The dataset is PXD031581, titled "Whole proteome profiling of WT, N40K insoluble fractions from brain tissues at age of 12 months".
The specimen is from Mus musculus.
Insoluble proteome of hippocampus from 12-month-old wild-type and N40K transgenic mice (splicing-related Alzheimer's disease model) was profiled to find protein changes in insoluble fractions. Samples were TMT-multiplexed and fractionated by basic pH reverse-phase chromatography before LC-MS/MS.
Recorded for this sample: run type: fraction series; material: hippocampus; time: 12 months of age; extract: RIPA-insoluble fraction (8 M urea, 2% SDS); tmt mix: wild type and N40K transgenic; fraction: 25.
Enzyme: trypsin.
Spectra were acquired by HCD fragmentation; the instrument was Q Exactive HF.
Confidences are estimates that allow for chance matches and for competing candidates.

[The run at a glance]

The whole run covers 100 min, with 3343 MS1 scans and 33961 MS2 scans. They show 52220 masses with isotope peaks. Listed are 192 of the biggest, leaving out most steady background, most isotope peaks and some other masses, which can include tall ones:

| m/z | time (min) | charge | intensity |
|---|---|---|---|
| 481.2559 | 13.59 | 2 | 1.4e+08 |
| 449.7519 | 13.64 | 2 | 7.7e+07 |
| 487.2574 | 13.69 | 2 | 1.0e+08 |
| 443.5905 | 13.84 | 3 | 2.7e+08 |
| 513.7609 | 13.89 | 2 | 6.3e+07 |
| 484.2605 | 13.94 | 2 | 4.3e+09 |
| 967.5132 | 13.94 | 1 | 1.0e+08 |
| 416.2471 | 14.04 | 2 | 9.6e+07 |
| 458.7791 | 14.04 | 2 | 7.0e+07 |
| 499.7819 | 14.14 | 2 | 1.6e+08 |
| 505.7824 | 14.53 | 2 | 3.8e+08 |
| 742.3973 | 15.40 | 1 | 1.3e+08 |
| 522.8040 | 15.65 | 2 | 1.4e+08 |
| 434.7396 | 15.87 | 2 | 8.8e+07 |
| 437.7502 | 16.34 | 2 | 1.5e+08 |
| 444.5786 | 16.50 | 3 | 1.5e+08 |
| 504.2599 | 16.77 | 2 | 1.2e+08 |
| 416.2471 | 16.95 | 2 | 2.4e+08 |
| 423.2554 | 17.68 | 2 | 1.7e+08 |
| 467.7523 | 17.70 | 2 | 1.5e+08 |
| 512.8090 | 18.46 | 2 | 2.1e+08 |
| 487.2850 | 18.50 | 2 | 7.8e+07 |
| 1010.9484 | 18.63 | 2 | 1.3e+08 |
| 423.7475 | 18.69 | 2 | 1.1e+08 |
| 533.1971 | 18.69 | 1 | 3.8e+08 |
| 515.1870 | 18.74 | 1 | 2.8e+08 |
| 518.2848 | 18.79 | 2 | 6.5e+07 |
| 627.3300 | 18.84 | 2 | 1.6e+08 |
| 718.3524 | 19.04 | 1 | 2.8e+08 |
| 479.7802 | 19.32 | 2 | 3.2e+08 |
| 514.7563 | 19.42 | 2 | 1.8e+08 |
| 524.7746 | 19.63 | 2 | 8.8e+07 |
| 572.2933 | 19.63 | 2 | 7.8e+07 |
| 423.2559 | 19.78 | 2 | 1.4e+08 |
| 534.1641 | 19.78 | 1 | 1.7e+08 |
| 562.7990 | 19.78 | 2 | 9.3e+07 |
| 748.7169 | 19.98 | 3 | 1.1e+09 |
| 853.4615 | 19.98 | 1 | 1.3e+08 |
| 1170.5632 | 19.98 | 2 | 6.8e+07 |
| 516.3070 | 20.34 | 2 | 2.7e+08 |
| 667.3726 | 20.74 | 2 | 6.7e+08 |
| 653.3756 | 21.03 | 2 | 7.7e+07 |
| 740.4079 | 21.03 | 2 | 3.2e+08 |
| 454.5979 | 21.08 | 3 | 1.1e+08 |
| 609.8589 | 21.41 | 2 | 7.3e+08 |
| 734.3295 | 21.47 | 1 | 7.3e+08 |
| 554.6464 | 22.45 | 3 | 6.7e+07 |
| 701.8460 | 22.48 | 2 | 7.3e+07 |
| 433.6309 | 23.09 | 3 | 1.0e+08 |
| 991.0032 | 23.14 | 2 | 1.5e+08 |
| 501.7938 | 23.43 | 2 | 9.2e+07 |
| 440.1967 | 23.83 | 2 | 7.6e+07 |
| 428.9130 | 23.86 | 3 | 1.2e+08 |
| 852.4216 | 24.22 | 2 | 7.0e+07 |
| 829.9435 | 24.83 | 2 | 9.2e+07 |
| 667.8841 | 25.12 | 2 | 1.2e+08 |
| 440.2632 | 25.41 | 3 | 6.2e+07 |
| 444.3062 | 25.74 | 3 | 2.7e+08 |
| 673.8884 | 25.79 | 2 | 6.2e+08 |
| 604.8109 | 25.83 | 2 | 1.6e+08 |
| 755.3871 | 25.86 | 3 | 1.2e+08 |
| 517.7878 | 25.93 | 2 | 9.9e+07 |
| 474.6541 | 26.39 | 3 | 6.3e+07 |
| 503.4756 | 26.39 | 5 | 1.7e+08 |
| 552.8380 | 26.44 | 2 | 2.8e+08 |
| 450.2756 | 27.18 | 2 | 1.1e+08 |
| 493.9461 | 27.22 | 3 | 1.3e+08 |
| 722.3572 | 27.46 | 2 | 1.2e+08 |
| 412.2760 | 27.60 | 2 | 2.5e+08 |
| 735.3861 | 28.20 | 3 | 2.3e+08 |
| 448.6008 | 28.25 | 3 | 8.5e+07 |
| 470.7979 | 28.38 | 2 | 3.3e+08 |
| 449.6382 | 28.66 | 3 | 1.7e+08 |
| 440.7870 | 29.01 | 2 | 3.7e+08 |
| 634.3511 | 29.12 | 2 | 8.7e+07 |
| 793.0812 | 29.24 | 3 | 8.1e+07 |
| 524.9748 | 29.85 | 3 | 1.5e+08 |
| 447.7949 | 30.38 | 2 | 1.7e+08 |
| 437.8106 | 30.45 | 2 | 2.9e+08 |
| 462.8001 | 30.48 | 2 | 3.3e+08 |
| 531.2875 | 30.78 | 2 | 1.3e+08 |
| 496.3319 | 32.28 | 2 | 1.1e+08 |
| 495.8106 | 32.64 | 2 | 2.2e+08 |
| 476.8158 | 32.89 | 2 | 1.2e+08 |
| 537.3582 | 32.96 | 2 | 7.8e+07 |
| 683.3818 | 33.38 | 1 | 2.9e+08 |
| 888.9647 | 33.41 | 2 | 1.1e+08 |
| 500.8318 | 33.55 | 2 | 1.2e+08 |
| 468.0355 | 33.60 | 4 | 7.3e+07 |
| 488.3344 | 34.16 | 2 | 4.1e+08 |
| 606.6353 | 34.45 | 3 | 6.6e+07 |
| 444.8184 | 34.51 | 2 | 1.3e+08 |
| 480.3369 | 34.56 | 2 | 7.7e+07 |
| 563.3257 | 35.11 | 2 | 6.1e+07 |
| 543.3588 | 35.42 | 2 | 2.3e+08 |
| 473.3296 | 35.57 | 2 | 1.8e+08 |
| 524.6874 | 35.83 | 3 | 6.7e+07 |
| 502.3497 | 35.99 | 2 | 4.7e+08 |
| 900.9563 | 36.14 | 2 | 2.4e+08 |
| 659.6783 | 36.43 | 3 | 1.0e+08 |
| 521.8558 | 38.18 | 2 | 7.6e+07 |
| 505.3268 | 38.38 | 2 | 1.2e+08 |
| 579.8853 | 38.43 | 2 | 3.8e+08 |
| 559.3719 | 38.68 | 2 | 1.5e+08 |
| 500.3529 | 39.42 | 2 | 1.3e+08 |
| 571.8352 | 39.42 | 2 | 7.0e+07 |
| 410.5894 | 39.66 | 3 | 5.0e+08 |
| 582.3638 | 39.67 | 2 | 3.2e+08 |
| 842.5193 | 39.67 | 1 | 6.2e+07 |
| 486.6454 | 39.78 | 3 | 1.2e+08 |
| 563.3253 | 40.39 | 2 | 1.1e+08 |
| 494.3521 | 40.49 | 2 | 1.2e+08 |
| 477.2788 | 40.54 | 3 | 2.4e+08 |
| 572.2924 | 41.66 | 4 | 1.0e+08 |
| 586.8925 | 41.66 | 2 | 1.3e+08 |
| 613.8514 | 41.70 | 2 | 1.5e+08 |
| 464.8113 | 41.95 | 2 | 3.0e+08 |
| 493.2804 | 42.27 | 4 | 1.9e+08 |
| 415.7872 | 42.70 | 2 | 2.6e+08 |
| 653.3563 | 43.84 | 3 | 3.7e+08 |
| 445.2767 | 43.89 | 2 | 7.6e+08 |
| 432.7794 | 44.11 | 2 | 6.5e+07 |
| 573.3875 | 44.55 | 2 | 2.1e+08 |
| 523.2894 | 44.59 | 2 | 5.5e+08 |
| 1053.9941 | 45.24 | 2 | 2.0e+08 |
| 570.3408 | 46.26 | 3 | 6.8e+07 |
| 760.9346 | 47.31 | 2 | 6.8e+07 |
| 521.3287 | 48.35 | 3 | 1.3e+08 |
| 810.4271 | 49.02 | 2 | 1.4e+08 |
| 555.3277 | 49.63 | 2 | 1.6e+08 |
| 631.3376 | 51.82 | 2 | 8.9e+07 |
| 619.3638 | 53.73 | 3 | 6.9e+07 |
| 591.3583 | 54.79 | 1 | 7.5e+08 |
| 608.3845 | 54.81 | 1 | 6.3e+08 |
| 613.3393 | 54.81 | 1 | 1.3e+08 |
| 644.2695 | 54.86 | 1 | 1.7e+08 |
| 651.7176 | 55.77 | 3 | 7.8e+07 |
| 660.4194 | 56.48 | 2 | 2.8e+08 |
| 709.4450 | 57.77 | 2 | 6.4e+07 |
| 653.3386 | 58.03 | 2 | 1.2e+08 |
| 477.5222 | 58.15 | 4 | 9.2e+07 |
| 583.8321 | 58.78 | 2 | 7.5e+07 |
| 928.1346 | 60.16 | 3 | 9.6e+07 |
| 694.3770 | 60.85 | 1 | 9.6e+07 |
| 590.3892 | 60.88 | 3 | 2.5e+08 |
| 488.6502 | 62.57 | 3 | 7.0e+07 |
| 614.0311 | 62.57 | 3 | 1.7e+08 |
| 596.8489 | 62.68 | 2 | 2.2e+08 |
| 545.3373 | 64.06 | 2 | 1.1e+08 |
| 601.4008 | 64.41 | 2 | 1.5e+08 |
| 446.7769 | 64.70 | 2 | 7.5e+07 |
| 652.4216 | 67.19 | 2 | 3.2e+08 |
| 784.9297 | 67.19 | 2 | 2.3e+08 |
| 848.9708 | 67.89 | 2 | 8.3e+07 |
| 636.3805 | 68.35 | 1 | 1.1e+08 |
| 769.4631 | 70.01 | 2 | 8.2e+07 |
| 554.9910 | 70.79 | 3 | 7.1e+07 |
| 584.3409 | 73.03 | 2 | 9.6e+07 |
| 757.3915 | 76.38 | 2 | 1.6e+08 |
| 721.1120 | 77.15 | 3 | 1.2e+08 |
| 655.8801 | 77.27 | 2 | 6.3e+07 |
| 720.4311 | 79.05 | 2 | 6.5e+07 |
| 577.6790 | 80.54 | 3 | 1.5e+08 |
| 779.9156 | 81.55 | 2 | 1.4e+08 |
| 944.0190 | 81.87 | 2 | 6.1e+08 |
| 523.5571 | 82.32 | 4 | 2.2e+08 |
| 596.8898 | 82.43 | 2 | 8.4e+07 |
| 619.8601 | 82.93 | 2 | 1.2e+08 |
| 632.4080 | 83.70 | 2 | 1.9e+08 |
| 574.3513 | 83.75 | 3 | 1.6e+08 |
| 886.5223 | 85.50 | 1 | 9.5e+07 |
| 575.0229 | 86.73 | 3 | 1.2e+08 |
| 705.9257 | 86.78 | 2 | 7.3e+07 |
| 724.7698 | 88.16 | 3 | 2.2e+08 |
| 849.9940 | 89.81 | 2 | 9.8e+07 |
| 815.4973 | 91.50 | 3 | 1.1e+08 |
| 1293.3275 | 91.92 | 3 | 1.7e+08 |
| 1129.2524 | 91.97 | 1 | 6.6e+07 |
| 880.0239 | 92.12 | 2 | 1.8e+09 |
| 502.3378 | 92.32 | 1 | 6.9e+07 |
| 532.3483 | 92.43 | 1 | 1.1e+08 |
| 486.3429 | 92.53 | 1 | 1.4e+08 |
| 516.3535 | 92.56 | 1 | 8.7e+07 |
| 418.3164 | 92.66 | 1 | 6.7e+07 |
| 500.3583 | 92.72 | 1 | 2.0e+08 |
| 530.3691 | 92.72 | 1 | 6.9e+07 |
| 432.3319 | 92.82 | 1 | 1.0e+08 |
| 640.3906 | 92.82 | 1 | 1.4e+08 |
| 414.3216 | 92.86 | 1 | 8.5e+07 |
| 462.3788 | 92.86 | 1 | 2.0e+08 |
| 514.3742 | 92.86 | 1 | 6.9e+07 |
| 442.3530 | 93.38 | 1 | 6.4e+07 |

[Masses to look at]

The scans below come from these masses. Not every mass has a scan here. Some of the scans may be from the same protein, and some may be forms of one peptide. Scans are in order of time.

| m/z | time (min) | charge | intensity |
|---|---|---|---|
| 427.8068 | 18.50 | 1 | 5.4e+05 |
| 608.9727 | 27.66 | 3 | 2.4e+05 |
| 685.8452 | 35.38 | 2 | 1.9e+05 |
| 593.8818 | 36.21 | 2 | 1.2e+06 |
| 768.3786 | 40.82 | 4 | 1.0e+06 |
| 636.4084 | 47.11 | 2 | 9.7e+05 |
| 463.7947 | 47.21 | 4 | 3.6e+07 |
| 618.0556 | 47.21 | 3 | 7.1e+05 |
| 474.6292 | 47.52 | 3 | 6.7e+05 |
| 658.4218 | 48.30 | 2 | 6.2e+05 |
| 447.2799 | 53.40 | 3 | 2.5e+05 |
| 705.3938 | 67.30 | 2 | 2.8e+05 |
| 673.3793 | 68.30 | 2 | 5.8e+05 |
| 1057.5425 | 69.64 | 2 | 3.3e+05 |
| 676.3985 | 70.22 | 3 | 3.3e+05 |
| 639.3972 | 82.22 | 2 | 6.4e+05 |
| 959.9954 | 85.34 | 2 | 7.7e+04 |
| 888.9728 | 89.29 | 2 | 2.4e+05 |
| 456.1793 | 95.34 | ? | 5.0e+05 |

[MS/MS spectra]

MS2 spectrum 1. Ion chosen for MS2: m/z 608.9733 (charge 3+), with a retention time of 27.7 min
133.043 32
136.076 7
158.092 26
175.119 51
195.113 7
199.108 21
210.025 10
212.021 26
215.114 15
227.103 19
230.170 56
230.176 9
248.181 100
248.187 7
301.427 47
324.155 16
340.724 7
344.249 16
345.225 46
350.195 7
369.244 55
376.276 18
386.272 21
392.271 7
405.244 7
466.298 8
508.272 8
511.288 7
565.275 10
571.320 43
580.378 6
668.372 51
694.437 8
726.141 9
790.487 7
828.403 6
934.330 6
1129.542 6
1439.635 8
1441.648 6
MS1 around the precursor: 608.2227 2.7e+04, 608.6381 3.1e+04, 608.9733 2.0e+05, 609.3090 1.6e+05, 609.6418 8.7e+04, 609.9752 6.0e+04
Top candidate: [+229.1629]-RPPQEC[+57.0215]C[+57.0215]PPELGR [confident, 99%]
Source protein: EMILIN-1 (Emilin1, Q99K41)
Assignments:
175.119	y1
345.225	y3
571.320	y5
668.372	y6
828.403	y7
1439.635	y12
386.272	b1
580.378	b3
158.092	y1-NH3
215.114	y2-NH3
466.298	b2-NH3
324.155	internal PPE
133.043	immonium C(cam)
230.170	cleaved tag

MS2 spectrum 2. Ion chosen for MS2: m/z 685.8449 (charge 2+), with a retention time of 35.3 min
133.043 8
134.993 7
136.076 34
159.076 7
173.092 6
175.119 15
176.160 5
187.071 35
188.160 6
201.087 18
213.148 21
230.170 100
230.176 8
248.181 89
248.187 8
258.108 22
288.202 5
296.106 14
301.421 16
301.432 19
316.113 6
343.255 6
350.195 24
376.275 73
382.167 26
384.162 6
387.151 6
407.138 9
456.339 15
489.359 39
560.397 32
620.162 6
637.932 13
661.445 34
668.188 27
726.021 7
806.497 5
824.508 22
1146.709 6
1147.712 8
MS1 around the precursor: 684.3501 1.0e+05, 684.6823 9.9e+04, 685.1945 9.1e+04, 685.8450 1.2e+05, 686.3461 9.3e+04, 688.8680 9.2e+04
Top candidate: ADAEC[+57.0215]YTALK[+229.1629] [confident, 99%]
Source protein: Erlin-2 (Erlin2, Q8BFZ9)
Assignments:
376.275	y1
489.359	y2
560.397	y3
661.445	y4
824.508	y5
187.071	b2
258.108	b3
387.151	b4
806.497	y5-H2O
159.076	a2
316.113	internal DAE
133.043	immonium C(cam)
136.076	immonium Y
230.170	cleaved tag

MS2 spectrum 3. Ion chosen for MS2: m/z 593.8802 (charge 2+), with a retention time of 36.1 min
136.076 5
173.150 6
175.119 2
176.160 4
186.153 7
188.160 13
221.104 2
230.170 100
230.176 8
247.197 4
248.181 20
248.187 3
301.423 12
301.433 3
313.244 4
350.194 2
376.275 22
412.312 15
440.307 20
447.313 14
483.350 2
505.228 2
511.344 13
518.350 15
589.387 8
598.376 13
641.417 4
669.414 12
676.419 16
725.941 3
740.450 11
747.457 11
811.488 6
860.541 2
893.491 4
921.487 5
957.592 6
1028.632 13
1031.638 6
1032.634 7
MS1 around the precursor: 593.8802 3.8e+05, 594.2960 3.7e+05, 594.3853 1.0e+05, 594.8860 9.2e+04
Top candidate: [+229.1629]-PLASAAAK[+229.1629] [confident, 99%]
Source protein: Transportin-3 (Tnpo3, Q6P2B1)
Assignments:
376.275	y1
447.313	y2
518.350	y3
589.387	y4
676.419	y5
747.457	y6
860.541	y7
440.307	b2
511.344	b3
598.376	b4
669.414	b5
740.450	b6
811.488	b7
412.312	a2
483.350	a3
641.417	a5
230.170	cleaved tag

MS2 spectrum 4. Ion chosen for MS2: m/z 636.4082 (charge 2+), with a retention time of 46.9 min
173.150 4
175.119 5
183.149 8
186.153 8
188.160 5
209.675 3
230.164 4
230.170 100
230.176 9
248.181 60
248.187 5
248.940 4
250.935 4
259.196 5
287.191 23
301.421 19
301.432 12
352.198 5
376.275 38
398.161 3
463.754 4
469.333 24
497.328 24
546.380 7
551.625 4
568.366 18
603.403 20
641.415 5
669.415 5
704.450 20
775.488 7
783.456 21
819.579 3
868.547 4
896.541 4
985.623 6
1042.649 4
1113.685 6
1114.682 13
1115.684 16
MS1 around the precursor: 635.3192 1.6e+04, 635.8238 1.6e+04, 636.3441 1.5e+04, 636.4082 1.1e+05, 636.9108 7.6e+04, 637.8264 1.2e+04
Top candidate: [+229.1629]-GPLATGGIK[+229.1629] [confident, 99%]
Source protein: Translation machinery-associated protein 7 (Tma7, Q8K003)
Assignments:
376.275	y1
546.380	y3
603.403	y4
704.450	y5
775.488	y6
985.623	y8
287.191	b1
497.328	b3
568.366	b4
669.415	b5
783.456	b7
896.541	b8
259.196	a1
469.333	a3
641.415	a5
868.547	a8
230.170	cleaved tag

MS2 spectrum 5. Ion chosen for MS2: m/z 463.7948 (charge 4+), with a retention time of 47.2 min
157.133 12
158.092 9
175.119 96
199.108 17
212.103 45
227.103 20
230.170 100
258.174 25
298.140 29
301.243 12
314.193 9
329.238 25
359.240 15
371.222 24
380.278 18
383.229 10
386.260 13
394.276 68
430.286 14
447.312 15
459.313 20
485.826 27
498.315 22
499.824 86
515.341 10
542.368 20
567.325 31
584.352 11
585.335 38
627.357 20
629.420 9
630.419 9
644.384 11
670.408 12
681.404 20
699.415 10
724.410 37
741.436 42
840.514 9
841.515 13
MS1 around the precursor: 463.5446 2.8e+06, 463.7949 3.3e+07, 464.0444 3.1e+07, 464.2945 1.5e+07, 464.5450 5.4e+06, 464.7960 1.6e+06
Top candidate: [+229.1629]-VTK[+229.1629]PNIPEAIRR [confident, 99%]
Source protein: Erlin-2 (Erlin2, Q8BFZ9)
Assignments:
175.119	y1
515.341	y4
258.174	y4++
644.384	y5
741.436	y6
371.222	y6++
329.238	b1
430.286	b2
394.276	b3++
499.824	b5++
158.092	y1-NH3
314.193	y2-NH3
498.315	y4-NH3
627.357	y5-NH3
724.410	y6-NH3
301.243	a1
199.108	internal PE-CO
212.103	internal PN
227.103	internal PE
298.140	internal PEA
459.313	internal TK[+229.1629]
567.325	internal PEAIR
670.408	internal TK[+229.1629]PN
230.170	cleaved tag

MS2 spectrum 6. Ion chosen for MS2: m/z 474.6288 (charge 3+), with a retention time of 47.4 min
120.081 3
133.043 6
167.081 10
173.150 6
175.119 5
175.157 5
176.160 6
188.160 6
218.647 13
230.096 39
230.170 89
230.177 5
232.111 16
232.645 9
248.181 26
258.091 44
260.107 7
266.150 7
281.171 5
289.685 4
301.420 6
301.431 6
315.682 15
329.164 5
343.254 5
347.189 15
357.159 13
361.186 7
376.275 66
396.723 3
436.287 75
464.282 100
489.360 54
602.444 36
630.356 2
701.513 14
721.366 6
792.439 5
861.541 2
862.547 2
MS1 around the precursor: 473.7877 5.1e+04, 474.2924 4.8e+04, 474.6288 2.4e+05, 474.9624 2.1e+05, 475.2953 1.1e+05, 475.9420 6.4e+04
Top candidate: [+229.1629]-PHPC[+57.0215]VLLK[+229.1629] [confident, 99%]
Source protein: Copine-6 (Cpne6, Q9Z140)
Assignments:
376.275	y1
489.360	y2
602.444	y3
701.513	y4
861.541	y5
464.282	b2
232.645	b2++
281.171	b3++
721.366	b4
361.186	b4++
436.287	a2
230.096	internal PC[+57.0215]-CO
232.111	internal C[+57.0215]V-CO
258.091	internal PC[+57.0215]
260.107	internal C[+57.0215]V
357.159	internal PC[+57.0215]V
133.043	immonium C(cam)
230.170	cleaved tag
862.547	y5 iso1

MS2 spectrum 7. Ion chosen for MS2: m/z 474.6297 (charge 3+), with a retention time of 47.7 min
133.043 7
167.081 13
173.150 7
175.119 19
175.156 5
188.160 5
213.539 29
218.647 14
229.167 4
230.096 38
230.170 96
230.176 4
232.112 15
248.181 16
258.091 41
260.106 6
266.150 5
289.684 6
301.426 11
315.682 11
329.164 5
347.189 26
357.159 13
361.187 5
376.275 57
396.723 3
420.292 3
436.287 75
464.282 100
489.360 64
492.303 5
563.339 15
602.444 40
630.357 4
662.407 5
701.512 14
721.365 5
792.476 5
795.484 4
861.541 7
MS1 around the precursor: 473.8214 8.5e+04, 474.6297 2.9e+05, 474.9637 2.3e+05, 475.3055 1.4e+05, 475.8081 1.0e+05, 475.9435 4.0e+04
The same precursor as scan 6 and at about the same time. Recurring here: that scan's b2, b4, b4++, y1, y2, y3, y4 and y5.
Top candidate: [+229.1629]-PHPC[+57.0215]VLLK[+229.1629] [confident, 99%]
Source protein: Copine-6 (Cpne6, Q9Z140)
Assignments:
376.275	y1
489.360	y2
602.444	y3
701.512	y4
861.541	y5
464.282	b2
721.365	b4
361.187	b4++
436.287	a2
230.096	internal PC[+57.0215]-CO
232.112	internal C[+57.0215]V-CO
258.091	internal PC[+57.0215]
260.106	internal C[+57.0215]V
357.159	internal PC[+57.0215]V
133.043	immonium C(cam)
230.170	cleaved tag

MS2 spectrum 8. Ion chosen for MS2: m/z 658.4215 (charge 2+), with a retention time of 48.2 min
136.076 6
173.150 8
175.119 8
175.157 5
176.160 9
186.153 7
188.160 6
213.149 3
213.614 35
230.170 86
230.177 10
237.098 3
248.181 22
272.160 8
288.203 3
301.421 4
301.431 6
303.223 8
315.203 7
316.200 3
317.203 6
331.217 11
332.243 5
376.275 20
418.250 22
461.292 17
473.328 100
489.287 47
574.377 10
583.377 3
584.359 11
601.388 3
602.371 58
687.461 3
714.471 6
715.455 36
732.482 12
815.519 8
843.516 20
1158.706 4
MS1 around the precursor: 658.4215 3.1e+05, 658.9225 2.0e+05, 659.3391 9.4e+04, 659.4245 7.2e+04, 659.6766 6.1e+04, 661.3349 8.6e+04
Top candidate: [+229.1629]-TSALLQPK[+229.1629] [confident, 99%]
Source protein: PH domain leucine-rich repeat-containing protein phosphatase 1 (Phlpp1, Q8CHE4)
Assignments:
376.275	y1
473.328	y2
601.388	y3
714.471	y4
331.217	b1
418.250	b2
489.287	b3
602.371	b4
715.455	b5
843.516	b6
583.377	y3-H2O
584.359	b4-H2O
303.223	a1
461.292	a3
574.377	a4
687.461	a5
815.519	a6
272.160	internal SAL
230.170	cleaved tag

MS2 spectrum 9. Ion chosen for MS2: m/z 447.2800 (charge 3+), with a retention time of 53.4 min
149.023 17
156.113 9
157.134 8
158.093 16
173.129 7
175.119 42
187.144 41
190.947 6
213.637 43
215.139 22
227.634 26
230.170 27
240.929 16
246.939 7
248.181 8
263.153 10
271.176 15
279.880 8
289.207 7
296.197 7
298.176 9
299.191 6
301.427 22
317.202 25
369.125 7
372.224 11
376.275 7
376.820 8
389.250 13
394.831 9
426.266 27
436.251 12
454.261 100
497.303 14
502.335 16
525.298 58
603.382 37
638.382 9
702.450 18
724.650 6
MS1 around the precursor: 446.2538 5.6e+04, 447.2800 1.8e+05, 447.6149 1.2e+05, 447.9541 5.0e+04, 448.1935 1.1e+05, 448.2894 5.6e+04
Top candidate: [+229.1629]-SHALVTLTLR [confident, 99%]
Source protein: Kinesin-like protein KIFC2 (Kifc2, O08672)
Assignments:
175.119	y1
389.250	y3
502.335	y4
603.382	y5
702.450	y6
296.197	y8+++
317.202	b1
454.261	b2
227.634	b2++
525.298	b3
263.153	b3++
638.382	b4
158.093	y1-NH3
271.176	y2-NH3
372.224	y3-NH3
436.251	b2-H2O
289.207	a1
426.266	a2
497.303	a3
187.144	internal TL-CO
215.139	internal TL
230.170	cleaved tag

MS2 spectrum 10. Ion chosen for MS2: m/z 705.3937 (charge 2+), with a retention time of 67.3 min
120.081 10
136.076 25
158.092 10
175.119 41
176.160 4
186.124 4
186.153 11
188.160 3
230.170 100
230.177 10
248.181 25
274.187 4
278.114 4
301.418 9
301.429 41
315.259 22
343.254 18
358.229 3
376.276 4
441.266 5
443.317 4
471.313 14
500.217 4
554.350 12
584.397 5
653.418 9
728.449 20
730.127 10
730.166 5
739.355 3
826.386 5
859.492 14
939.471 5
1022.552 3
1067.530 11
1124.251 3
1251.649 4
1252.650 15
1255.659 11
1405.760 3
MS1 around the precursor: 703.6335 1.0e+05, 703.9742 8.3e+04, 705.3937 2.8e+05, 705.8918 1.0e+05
Top candidate: [+229.1629]-IQLSGMYNVR [confident, 99%]
Source protein: PH domain leucine-rich repeat-containing protein phosphatase 1 (Phlpp1, Q8CHE4)
Assignments:
175.119	y1
274.187	y2
739.355	y6
826.386	y7
939.471	y8
1067.530	y9
343.254	b1
471.313	b2
584.397	b3
728.449	b5
859.492	b6
1022.552	b7
158.092	y1-NH3
653.418	b4-H2O
315.259	a1
443.317	a2
278.114	internal YN
136.076	immonium Y
230.170	cleaved tag

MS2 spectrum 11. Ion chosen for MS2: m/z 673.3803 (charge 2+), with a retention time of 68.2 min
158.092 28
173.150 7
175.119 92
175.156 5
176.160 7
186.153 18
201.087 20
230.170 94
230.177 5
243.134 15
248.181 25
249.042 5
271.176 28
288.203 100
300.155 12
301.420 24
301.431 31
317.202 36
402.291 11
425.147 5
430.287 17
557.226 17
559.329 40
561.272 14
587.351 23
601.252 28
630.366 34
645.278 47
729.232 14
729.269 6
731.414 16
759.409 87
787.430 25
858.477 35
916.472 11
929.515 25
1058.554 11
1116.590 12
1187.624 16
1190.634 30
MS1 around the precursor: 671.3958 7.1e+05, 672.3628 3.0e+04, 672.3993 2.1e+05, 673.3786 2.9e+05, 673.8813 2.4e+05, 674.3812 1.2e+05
Top candidate: [+229.1629]-SLEAEVAELR [confident, 99%]
Source protein: Centrosomal protein of 83 kDa (Cep83, Q9D5R3)
Assignments:
175.119	y1
288.203	y2
587.351	y5
787.430	y7
916.472	y8
317.202	b1
430.287	b2
559.329	b3
630.366	b4
759.409	b5
858.477	b6
929.515	b7
1058.554	b8
158.092	y1-NH3
271.176	y2-NH3
402.291	a2
731.414	a5
201.087	internal EA
243.134	internal LE
300.155	internal AEV
230.170	cleaved tag

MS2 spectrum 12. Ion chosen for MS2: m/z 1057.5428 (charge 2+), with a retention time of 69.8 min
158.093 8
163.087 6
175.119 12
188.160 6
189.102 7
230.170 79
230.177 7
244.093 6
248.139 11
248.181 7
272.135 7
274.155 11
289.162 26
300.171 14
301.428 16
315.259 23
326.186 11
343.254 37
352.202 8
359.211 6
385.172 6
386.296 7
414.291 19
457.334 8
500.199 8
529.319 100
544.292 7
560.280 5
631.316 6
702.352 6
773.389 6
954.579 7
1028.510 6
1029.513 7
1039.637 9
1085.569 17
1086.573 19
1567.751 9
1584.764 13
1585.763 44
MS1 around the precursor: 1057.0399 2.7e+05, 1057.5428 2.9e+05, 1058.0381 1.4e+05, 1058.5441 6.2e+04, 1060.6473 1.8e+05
Top candidate: [+229.1629]-LADPTGEDQALAAAAAEGGR selected as M+1 [confident, 99%]
Source protein: PH domain leucine-rich repeat-containing protein phosphatase 1 (Phlpp1, Q8CHE4)
Assignments:
175.119	y1
289.162	y3
560.280	y6
631.316	y7
702.352	y8
773.389	y9
1085.569	y12
1584.764	y17
343.254	b1
414.291	b2
529.319	b3
1028.510	b8
158.093	y1-NH3
272.135	y3-NH3
315.259	a1
386.296	a2
244.093	internal DQ
385.172	internal ADPT
500.199	internal PTGED
230.170	cleaved tag
1029.513	b8 iso1
1086.573	y12 iso1
1585.763	y17 iso1

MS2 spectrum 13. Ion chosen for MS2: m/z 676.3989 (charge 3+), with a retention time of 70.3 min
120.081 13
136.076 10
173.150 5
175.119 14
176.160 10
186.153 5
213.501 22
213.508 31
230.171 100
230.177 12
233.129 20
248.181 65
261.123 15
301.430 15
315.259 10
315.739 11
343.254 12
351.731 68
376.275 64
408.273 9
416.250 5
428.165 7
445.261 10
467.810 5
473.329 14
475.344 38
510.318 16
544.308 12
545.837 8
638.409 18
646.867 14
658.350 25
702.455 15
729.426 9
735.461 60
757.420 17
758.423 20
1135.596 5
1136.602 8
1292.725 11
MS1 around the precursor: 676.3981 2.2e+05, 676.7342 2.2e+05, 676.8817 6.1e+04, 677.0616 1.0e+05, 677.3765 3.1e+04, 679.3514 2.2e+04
Top candidate: [+229.1629]-K[+229.1629]DIFGASDPYVK[+229.1629] [confident, 99%]
Source protein: E3 ubiquitin-protein ligase NEDD4-like (Nedd4l, Q8CFI0)
Assignments:
376.275	y1
475.344	y2
638.409	y3
735.461	y4
702.455	b2
351.731	b2++
408.273	b3++
510.318	b5++
545.837	b6++
1292.725	b8
646.867	b8++
233.129	internal PY-CO
261.123	internal PY
120.081	immonium F
136.076	immonium Y
230.171	cleaved tag

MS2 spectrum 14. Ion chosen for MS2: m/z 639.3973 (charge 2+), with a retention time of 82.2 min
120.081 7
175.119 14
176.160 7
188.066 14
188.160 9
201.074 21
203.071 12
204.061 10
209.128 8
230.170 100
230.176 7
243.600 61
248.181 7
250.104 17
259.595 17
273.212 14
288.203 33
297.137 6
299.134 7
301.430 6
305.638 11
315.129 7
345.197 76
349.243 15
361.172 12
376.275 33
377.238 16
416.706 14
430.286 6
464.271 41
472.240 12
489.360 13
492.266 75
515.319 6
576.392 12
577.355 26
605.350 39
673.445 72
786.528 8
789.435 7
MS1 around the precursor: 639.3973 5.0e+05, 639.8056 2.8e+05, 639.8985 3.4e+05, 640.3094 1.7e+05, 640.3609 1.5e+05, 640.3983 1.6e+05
Top candidate: [+229.1629]-DFLPSLK[+229.1629] [confident, 99%]
Source protein: Solute carrier organic anion transporter family member 1C1 (Slco1c1, Q9ERB5)
Assignments:
376.275	y1
489.360	y2
576.392	y3
673.445	y4
786.528	y5
345.197	b1
492.266	b2
605.350	b3
789.435	b5
464.271	a2
577.355	a3
120.081	immonium F
230.170	cleaved tag

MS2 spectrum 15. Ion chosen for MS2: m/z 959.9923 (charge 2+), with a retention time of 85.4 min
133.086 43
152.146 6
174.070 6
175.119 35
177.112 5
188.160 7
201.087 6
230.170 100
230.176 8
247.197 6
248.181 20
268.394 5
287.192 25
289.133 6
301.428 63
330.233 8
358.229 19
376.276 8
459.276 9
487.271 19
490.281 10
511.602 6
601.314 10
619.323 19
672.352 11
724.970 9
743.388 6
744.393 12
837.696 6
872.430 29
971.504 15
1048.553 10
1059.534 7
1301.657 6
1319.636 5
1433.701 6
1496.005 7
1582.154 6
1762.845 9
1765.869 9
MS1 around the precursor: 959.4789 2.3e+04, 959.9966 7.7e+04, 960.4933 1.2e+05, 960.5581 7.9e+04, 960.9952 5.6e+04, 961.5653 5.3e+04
Top candidate: [+229.1629]-GAEGGAAEVSLEEALMR [confident, 99%]
Source protein: Kinesin-like protein KIFC2 (Kifc2, O08672)
Assignments:
175.119	y1
490.281	y4
619.323	y5
287.192	b1
358.229	b2
487.271	b3
601.314	b5
672.352	b6
743.388	b7
872.430	b8
971.504	b9
289.133	y2-NH3
330.233	a2
459.276	a3
230.170	cleaved tag

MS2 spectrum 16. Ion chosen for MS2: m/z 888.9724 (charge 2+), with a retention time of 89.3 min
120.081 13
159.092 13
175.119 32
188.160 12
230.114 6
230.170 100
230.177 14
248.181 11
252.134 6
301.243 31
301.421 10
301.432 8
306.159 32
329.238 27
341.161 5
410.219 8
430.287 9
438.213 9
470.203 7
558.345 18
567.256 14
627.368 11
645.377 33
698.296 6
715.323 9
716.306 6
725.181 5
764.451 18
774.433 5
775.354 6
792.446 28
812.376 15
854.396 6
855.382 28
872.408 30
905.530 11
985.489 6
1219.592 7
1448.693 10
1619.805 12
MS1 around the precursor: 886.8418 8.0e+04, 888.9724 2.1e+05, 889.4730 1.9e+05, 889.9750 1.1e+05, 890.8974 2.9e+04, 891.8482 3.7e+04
Top candidate: [+229.1629]-VTQSFLPPGWEMR [confident, 99%]
Source protein: E3 ubiquitin-protein ligase NEDD4-like (Nedd4l, Q8CFI0)
Assignments:
175.119	y1
306.159	y2
775.354	y6
872.408	y7
985.489	y8
1219.592	y10
1448.693	y12
329.238	b1
430.287	b2
558.345	b3
645.377	b4
792.446	b5
905.530	b6
854.396	y7-H2O
855.382	y7-NH3
627.368	b4-H2O
774.433	b5-H2O
301.243	a1
764.451	a5
230.114	internal TQ
252.134	internal PPG
341.161	internal PGW
438.213	internal PPGW
470.203	internal PGWE
567.256	internal PPGWE
698.296	internal PPGWEM
120.081	immonium F
159.092	immonium W
230.170	cleaved tag

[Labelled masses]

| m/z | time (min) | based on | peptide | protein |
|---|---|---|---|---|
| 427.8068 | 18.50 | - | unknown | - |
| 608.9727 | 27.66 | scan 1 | [+229.1629]-RPPQEC[+57.0215]C[+57.0215]PPELGR | Emilin1 |
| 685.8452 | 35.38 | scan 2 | ADAEC[+57.0215]YTALK[+229.1629] | Erlin2 |
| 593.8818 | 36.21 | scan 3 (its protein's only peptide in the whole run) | [+229.1629]-PLASAAAK[+229.1629] | Tnpo3 (rests on one peptide) |
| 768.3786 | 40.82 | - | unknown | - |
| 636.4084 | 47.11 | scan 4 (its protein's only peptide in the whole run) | [+229.1629]-GPLATGGIK[+229.1629] | Tma7 (rests on one peptide) |
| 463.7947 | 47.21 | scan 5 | [+229.1629]-VTK[+229.1629]PNIPEAIRR | Erlin2 |
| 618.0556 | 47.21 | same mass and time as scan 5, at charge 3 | [+229.1629]-VTK[+229.1629]PNIPEAIRR | Erlin2 |
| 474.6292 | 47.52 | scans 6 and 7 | [+229.1629]-PHPC[+57.0215]VLLK[+229.1629] | Cpne6 |
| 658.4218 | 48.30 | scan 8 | [+229.1629]-TSALLQPK[+229.1629] | Phlpp1 |
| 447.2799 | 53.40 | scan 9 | [+229.1629]-SHALVTLTLR | Kifc2 |
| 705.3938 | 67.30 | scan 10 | [+229.1629]-IQLSGMYNVR | Phlpp1 |
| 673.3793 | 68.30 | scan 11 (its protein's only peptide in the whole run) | [+229.1629]-SLEAEVAELR | Cep83 (rests on one peptide) |
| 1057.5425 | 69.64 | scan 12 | [+229.1629]-LADPTGEDQALAAAAAEGGR selected as M+1 | Phlpp1 |
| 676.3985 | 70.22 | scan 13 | [+229.1629]-K[+229.1629]DIFGASDPYVK[+229.1629] | Nedd4l |
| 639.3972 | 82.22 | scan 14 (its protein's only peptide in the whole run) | [+229.1629]-DFLPSLK[+229.1629] | Slco1c1 (rests on one peptide) |
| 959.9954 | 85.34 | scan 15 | [+229.1629]-GAEGGAAEVSLEEALMR | Kifc2 |
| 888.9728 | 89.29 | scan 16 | [+229.1629]-VTQSFLPPGWEMR | Nedd4l |
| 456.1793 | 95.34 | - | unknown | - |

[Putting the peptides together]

- Scans 2 and 5: 2 peptides of Erlin-2 (Erlin2, Q8BFZ9). These scans cover residues 170-181 and 258-267 of its 340 residues.
- Scans 8, 10 and 12: 3 peptides of PH domain leucine-rich repeat-containing protein phosphatase 1 (Phlpp1, Q8CHE4). These scans cover residues 12-31, 371-378 and 493-502 of its 1687 residues.
- Scans 9 and 15: 2 peptides of Kinesin-like protein KIFC2 (Kifc2, O08672). These scans cover residues 71-87 and 602-611 of its 792 residues.
- Scans 13 and 16: 2 peptides of E3 ubiquitin-protein ligase NEDD4-like (Nedd4l, Q8CFI0). These scans cover residues 63-74 and 523-535 of its 1004 residues.